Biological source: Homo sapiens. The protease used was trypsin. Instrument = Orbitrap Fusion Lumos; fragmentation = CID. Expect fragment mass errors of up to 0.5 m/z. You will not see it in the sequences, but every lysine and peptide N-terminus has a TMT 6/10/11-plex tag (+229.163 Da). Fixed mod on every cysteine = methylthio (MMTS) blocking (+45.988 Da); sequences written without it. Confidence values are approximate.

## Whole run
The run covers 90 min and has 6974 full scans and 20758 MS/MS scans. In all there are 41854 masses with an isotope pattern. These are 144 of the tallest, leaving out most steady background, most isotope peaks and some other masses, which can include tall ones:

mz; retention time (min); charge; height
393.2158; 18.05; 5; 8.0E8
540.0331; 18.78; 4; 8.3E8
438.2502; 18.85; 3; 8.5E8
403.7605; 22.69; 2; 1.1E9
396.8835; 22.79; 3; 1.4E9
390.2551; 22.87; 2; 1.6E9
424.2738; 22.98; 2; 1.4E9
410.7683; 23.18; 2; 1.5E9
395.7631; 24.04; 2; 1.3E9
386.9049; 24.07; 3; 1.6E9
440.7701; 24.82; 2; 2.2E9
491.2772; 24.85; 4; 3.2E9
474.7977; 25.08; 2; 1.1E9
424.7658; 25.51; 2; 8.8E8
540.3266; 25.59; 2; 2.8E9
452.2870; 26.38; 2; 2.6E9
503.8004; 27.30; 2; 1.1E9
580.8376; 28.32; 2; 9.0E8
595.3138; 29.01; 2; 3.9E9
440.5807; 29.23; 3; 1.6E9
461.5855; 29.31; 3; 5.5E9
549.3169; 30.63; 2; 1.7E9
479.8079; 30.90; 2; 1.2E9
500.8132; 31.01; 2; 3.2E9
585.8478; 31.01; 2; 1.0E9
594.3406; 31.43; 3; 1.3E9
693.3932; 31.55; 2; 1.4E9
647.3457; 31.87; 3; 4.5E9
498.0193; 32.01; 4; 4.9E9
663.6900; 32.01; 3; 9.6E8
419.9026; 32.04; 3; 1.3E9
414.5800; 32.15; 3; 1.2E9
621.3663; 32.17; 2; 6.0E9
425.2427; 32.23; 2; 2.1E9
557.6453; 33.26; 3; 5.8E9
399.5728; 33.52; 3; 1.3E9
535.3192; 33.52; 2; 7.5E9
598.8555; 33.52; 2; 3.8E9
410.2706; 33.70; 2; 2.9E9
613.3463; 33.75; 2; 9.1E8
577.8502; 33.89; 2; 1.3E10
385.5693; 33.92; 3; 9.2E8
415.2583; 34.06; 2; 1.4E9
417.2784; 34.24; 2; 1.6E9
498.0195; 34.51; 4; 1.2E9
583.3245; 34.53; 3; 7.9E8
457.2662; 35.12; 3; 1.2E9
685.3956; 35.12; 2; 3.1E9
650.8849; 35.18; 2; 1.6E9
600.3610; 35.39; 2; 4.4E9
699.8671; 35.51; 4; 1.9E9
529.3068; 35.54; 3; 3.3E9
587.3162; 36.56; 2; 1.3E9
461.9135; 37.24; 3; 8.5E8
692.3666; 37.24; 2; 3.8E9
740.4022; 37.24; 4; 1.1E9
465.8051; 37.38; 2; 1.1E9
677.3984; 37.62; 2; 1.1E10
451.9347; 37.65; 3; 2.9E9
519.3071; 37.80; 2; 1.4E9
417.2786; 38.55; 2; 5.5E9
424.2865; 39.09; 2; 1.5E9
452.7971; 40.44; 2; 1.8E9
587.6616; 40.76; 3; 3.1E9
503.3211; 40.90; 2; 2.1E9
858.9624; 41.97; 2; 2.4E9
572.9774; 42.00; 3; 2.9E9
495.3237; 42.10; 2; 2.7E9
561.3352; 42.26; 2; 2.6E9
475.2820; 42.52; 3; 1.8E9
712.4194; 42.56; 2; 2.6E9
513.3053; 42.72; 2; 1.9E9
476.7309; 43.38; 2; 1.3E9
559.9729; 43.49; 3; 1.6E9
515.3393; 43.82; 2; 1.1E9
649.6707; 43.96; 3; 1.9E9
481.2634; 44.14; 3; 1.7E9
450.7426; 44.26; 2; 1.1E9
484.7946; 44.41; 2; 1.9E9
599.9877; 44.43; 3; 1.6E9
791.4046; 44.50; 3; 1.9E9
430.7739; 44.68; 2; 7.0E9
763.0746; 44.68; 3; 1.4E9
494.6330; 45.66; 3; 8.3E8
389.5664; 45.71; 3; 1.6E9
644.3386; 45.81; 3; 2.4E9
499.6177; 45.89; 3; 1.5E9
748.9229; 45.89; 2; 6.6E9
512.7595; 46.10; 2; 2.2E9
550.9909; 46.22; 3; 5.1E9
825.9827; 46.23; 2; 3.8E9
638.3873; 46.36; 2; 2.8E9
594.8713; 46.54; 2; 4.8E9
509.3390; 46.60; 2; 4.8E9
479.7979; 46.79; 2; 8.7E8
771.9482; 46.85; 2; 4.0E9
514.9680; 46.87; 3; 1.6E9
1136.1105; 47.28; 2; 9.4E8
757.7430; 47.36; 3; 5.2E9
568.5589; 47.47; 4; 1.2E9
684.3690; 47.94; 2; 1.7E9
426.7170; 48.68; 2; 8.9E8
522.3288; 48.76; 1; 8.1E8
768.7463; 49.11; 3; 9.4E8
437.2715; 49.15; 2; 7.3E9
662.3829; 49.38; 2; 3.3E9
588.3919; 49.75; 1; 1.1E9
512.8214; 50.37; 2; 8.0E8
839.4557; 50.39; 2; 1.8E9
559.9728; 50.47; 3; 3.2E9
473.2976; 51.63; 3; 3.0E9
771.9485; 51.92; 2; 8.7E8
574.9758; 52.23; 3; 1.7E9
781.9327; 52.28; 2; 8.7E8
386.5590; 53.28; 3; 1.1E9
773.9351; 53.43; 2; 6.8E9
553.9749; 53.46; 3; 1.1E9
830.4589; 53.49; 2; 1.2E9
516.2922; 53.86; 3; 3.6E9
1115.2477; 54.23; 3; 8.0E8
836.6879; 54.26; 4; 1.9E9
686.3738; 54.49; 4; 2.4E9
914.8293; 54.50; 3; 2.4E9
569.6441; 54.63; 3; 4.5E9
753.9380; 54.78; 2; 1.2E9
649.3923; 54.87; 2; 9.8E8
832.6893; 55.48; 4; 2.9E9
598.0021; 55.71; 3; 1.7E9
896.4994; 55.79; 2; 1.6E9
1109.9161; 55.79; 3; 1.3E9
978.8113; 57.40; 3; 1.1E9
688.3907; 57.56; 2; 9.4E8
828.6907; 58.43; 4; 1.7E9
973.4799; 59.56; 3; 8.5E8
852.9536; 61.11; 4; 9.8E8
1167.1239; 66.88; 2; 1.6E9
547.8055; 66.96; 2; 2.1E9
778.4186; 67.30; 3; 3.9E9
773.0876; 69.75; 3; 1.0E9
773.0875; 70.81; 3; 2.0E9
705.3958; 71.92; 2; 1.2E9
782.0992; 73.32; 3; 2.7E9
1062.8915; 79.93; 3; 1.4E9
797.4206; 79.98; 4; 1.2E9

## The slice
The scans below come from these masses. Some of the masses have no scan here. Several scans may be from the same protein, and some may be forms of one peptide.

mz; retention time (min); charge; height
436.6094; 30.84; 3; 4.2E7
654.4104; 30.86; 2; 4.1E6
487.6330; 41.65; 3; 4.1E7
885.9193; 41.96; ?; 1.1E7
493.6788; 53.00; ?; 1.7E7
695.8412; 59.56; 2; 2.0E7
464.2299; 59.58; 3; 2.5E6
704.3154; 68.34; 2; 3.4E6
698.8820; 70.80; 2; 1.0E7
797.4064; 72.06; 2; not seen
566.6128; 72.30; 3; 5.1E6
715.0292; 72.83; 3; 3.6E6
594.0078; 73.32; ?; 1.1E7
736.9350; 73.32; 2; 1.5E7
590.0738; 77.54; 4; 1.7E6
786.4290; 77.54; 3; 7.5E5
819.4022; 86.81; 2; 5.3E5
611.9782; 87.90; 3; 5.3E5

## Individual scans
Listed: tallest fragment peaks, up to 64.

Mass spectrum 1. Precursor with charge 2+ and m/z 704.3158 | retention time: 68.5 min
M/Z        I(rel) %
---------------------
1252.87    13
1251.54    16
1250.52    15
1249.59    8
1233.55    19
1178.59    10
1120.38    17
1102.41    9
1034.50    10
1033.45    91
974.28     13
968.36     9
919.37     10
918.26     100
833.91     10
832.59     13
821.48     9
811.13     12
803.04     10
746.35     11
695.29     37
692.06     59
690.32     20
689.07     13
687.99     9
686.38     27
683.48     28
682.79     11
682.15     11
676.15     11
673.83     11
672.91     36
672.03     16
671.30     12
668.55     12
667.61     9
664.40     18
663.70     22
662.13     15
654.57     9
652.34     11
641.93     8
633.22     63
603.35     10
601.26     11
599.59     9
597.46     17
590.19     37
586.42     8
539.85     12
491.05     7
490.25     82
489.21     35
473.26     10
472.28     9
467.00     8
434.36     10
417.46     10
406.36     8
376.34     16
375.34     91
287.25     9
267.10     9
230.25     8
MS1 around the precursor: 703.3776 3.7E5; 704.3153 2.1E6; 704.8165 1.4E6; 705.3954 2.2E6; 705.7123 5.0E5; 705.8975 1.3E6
First choice: GFYCGDDSIR [almost certain]
Protein: Phospholipid phosphatase 2 (PLPP2, O43688)
Annotation:
  287.25 b1
  375.34 y3
  376.34 y3 iso1
  434.36 b2
  472.28 y4-H2O
  473.26 y4-NH3
  490.25 y4
  491.05 y4 iso1
  597.46 b3
  662.13 y6
  695.29 precursor-H2O++
  746.35 b4
  811.13 y7
  918.26 b6
  919.37 b6 iso1
  974.28 y8
  1033.45 b7
  1034.50 b7 iso1
  1102.41 b8-H2O
  1120.38 b8
  1233.55 b9

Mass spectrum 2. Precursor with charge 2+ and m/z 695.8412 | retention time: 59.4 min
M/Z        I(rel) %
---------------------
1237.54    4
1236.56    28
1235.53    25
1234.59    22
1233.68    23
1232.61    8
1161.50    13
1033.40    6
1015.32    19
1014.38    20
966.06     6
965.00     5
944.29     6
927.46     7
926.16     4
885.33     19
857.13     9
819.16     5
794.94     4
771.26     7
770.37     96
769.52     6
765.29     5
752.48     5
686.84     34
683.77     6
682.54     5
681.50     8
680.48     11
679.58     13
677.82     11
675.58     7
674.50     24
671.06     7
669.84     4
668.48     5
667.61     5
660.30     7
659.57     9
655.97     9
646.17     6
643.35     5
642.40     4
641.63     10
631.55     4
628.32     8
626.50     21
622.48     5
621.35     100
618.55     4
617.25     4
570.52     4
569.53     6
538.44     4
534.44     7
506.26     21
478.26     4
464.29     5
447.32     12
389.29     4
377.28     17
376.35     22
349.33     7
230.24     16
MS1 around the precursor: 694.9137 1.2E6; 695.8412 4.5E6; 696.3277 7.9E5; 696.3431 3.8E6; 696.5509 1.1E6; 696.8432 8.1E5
First choice: FEDCSSAK [almost certain]
Protein: ATP-dependent RNA helicase DHX15 (DHX15, O43143)
Annotation:
  349.33 a1
  376.35 y1
  377.28 b1
  447.32 y2
  478.26 a2
  506.26 b2
  534.44 y3
  621.35 y4 or b3
  686.84 precursor-H2O++
  770.37 y5
  771.26 y5 iso1
  885.33 y6
  944.29 b6
  1014.38 y7

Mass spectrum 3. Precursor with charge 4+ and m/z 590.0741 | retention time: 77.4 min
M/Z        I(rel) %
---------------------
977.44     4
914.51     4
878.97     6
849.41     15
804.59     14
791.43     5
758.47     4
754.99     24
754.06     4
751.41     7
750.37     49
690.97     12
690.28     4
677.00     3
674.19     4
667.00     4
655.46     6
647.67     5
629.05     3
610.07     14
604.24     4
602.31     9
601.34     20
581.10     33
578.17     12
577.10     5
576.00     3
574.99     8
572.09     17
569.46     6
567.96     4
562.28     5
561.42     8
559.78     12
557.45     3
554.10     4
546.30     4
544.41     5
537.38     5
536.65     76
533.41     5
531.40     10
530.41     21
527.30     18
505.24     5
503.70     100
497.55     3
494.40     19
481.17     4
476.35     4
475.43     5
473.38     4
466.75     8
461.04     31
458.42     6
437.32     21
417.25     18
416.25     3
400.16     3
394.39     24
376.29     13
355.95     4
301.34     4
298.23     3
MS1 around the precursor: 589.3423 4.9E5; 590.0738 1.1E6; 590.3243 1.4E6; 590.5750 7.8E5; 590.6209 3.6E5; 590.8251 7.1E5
First choice: VEHLKDEAQVCAIIER [almost certain]
Protein: Eukaryotic translation initiation factor 3 subunit C-like protein (EIF3CL, B5ME19) (or a close relative)
Annotation:
  298.23 b3++
  417.25 y3
  458.42 b2
  461.04 b8+++
  503.70 b9+++
  530.41 y4
  531.40 y4 iso1
  536.65 b10+++
  601.34 y5
  602.31 y5 iso1
  610.07 b12+++
  690.97 b8++
  750.37 y6
  751.41 y6 iso1
  754.99 b9++
  804.59 b10++
  849.41 y7
  878.97 b11++
  914.51 b12++
  977.44 y8

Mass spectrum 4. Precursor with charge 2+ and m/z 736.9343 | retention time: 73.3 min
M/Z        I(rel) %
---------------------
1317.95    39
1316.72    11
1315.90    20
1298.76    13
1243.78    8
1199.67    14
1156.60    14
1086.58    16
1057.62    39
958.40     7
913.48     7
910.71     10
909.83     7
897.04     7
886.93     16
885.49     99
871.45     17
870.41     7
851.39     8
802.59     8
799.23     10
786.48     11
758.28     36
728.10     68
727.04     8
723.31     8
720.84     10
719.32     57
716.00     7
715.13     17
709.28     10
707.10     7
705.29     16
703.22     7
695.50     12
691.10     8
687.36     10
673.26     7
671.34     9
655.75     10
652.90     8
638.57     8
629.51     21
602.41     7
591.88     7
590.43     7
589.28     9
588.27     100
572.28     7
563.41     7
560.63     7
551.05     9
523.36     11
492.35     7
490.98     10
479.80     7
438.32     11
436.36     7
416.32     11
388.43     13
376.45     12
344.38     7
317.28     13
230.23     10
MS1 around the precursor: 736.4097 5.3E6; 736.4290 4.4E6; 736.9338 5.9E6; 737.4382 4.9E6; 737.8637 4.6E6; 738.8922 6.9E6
First choice: SVGDVALSQIVR [almost certain]
Protein: Activating signal cointegrator 1 complex subunit 3 (ASCC3, Q8N3C0)
Annotation:
  317.28 b1
  416.32 b2
  588.27 b4
  589.28 b4 iso1
  602.41 y5
  687.36 b5
  728.10 precursor-H2O++
  758.28 b6
  786.48 y7
  871.45 b7
  885.49 y8
  958.40 b8
  1057.62 y10
  1086.58 b9
  1156.60 y11
  1199.67 b10
  1298.76 b11

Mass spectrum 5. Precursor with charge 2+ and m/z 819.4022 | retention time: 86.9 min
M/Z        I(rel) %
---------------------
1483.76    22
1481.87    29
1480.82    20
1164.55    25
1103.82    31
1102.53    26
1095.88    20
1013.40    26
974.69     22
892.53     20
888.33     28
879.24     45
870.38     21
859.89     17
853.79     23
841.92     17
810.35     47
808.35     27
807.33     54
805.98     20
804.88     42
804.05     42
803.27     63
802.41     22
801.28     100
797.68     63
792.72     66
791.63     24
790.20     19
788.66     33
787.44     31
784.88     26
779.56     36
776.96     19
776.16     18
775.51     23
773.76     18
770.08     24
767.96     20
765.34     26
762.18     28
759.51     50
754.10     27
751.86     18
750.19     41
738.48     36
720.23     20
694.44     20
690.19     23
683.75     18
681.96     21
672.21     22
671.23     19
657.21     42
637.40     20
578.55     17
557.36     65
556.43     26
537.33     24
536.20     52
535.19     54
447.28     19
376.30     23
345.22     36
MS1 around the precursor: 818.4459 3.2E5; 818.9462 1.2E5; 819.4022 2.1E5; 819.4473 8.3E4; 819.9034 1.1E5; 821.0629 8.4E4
First choice: DEYLESFCK [highly likely]
Protein: Coiled-coil domain-containing protein 80 (CCDC80, Q76M96)
Annotation:
  345.22 b1
  376.30 y1
  637.40 b3
  672.21 y3
  750.19 b4
  759.51 y4
  810.35 precursor-H2O++
  870.38 y5-H2O
  879.24 b5
  888.33 y5
  1164.55 y7

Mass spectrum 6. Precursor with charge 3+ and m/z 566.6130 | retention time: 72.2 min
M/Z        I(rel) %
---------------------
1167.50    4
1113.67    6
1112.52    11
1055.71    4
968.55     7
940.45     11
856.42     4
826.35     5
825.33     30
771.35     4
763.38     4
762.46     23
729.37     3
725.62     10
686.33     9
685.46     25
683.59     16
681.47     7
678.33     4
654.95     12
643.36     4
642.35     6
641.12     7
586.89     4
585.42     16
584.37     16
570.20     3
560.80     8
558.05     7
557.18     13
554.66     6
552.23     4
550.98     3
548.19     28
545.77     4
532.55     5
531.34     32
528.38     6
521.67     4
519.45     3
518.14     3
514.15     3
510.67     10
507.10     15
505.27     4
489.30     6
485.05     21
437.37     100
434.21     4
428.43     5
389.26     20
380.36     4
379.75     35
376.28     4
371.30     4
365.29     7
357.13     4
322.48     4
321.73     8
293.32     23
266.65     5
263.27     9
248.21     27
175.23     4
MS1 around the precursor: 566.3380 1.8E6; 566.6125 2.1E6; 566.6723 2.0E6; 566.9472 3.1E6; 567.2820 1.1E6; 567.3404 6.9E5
First choice: RAWDDFFPGSDR [almost certain]
Protein: PRA1 family protein 3 (ARL6IP5, O75915)
Annotation:
  175.23 y1
  379.75 b4++
  434.21 y4
  437.37 b5++
  510.67 b6++
  528.38 y9++
  531.34 y5
  584.37 b7++
  678.33 y6
  762.46 b11++
  825.33 y7
  826.35 y7 iso1
  856.42 b5-NH3
  940.45 y8
  1167.50 b7

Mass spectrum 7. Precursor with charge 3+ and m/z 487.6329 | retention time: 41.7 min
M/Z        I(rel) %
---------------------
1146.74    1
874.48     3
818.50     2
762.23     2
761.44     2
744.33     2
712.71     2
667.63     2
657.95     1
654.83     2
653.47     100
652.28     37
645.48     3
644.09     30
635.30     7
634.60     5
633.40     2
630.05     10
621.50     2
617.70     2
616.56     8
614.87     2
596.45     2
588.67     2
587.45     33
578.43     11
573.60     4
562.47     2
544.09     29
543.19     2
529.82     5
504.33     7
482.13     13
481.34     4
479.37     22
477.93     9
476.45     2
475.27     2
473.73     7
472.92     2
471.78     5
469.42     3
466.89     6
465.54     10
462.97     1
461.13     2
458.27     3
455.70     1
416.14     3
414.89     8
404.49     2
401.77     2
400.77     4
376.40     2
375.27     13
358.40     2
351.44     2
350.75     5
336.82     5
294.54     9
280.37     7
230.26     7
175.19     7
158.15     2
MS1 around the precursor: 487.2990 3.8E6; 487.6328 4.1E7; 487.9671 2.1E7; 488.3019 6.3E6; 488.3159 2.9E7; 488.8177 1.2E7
First choice: KIQEESLR [almost certain]
Protein: Eukaryotic translation initiation factor 3 subunit C-like protein (EIF3CL, B5ME19) (or a close relative)
Annotation:
  175.19 y1
  294.54 b1++
  350.75 b2++
  375.27 y3
  376.40 y3 iso1
  414.89 b3++
  479.37 b4++
  504.33 y4
  544.09 b5++
  578.43 b6-H2O++
  587.45 b1 or b6++
  633.40 y5
  644.09 b7++
  761.44 y6
  874.48 y7

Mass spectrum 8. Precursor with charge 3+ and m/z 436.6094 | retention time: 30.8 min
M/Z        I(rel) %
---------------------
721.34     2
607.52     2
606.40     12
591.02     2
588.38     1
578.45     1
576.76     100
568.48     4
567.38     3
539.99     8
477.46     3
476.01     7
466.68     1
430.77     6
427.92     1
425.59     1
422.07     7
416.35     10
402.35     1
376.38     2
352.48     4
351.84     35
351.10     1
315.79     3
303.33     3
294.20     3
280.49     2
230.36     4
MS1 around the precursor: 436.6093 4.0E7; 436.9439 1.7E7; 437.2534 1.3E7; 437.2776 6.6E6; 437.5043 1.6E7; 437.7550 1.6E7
First choice: FVNIQTK [highly likely]
Protein: GRB2-associated and regulator of MAPK protein 1 (GAREM1, Q9H706)
Annotation:
  303.33 y3++
  352.48 b4++
  376.38 y1
  416.35 b5++
  430.77 precursor-H2O+++
  477.46 y2

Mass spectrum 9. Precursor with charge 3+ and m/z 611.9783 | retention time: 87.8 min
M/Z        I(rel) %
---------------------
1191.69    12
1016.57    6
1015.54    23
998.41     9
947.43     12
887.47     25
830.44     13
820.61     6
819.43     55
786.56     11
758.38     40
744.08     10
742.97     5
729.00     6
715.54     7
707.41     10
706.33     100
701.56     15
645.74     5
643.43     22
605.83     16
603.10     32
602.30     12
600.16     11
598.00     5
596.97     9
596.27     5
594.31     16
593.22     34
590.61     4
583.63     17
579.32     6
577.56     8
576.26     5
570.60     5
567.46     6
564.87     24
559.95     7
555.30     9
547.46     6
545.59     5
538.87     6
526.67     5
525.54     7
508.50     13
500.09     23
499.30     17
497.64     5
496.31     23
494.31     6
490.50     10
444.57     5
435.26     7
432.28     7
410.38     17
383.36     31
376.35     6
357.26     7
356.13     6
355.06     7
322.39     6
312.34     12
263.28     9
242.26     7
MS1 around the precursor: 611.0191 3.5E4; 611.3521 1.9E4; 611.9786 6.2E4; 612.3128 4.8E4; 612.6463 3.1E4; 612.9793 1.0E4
First choice: DCVLLQEDFLAHR [almost certain]
Protein: Uncharacterized protein KIAA2013 (KIAA2013, Q8IYS2)
Annotation:
  312.34 y2
  322.39 y5++
  383.36 y3
  410.38 b5++
  435.26 y7-H2O++
  494.31 b2
  496.31 y4
  499.30 y8-H2O++
  508.50 y8++
  538.87 b7++
  564.87 y9++
  593.22 b3
  594.31 b3 iso1
  596.27 b8++
  643.43 y5
  706.33 b4
  707.41 b4 iso1
  758.38 y6
  819.43 b5
  820.61 b5 iso1
  830.44 b12++
  887.47 y7
  947.43 b6
  1015.54 y8
  1016.57 y8 iso1
  1191.69 b8

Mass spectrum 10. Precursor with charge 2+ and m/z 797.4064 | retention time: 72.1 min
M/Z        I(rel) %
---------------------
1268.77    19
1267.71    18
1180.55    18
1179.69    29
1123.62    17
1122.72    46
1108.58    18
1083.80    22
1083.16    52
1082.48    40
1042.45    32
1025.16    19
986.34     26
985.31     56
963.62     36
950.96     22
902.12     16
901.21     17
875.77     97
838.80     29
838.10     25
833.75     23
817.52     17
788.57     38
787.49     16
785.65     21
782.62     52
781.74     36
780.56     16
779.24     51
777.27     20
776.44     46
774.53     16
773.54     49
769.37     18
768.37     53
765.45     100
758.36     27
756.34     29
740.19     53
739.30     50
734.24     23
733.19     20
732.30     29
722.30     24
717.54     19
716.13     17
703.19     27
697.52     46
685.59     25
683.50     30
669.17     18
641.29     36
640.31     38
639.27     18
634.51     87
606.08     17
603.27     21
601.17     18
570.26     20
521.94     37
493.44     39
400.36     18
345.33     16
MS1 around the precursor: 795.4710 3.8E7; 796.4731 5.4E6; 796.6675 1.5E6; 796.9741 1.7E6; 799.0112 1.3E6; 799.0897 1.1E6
First choice: no peptide assigned

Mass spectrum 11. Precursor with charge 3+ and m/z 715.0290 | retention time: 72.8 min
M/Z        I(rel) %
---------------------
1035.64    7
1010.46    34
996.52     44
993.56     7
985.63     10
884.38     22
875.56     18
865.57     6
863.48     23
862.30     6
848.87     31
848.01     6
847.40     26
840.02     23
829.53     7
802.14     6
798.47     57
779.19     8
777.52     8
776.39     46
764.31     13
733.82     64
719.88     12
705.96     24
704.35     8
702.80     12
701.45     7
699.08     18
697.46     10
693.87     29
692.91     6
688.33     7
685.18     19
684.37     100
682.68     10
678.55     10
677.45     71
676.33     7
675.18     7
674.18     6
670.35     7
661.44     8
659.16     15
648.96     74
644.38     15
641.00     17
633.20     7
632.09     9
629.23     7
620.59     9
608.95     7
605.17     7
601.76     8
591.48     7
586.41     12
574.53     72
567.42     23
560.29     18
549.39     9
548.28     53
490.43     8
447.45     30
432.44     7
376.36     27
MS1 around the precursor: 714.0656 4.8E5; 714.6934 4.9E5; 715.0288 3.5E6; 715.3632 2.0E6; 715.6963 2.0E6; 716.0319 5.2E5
First choice: GEYQGVFHCAVETAK [almost certain]
Protein: Mitochondrial dicarboxylate carrier (SLC25A10, Q9UBX3)
Annotation:
  376.36 y1
  447.45 y2
  548.28 y3
  549.39 y3 iso1
  567.42 y8++
  574.53 b8++
  641.00 y9++
  648.96 b9++
  677.45 y4
  678.55 y4 iso1
  684.37 b10++
  733.82 b11++
  764.31 b5
  776.39 y5
  777.52 y5 iso1
  798.47 b12++
  829.53 y6-H2O
  840.02 b13-H2O++
  847.40 y6
  848.87 b13++
  863.48 b6
  875.56 b14-H2O++
  884.38 b14++
  996.52 y7
  1010.46 b7

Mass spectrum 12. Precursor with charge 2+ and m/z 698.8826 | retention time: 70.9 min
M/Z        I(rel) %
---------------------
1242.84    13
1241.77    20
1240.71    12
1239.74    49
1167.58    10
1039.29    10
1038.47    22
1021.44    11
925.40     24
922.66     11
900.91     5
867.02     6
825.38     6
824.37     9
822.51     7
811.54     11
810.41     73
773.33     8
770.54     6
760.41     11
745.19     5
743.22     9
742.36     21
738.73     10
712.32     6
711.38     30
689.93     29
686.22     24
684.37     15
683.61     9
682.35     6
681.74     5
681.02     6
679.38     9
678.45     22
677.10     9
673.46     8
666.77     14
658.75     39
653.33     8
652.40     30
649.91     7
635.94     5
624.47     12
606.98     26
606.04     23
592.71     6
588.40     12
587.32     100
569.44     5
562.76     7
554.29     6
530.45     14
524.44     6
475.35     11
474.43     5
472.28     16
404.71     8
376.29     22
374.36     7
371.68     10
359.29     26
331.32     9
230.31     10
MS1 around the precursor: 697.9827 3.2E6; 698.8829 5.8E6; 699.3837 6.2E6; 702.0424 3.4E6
First choice: EIDVSCVK [almost certain]
Protein: Ephrin type-B receptor 3 (EPHB3, P54753)
Annotation:
  331.32 a1
  359.29 b1 or y1-NH3
  376.29 y1
  472.28 b2
  475.35 y2
  569.44 b3-H2O
  587.32 b3
  588.40 b3 iso1
  624.47 y3
  689.93 precursor-H2O++
  711.38 y4
  712.32 y4 iso1
  773.33 b5
  810.41 y5
  811.54 y5 iso1
  925.40 y6
  1021.44 b7
  1038.47 y7
  1039.29 y7 iso1

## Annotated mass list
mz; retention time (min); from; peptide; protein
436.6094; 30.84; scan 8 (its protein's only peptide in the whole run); FVNIQTK; GAREM1 (rests on one peptide)
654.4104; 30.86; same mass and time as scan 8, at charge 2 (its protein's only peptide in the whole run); FVNIQTK; GAREM1 (rests on one peptide)
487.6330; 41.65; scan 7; KIQEESLR; EIF3CL (or a close relative)
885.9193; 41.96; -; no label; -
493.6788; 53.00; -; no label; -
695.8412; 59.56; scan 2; FEDCSSAK; DHX15
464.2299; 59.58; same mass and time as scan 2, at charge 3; FEDCSSAK; DHX15
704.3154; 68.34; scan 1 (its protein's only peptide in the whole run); GFYCGDDSIR; PLPP2 (rests on one peptide)
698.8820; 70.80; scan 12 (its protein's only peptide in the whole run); EIDVSCVK; EPHB3 (rests on one peptide)
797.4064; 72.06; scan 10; no label; -
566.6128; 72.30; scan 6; RAWDDFFPGSDR; ARL6IP5
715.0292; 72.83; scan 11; GEYQGVFHCAVETAK; SLC25A10
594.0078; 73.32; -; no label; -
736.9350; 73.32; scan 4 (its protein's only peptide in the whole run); SVGDVALSQIVR; ASCC3 (rests on one peptide)
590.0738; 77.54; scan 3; VEHLKDEAQVCAIIER; EIF3CL (or a close relative)
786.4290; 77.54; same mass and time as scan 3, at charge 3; VEHLKDEAQVCAIIER; EIF3CL (or a close relative)
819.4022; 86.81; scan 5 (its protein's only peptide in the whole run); DEYLESFCK; CCDC80 (rests on one peptide)
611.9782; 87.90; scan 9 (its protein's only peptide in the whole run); DCVLLQEDFLAHR; KIAA2013 (rests on one peptide)

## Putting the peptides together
- Scans 3 and 7: 2 peptides of Eukaryotic translation initiation factor 3 subunit C-like protein (EIF3CL, B5ME19). These scans cover residues 471-486 and 783-790 of its 914 residues. Each could also come from a close relative.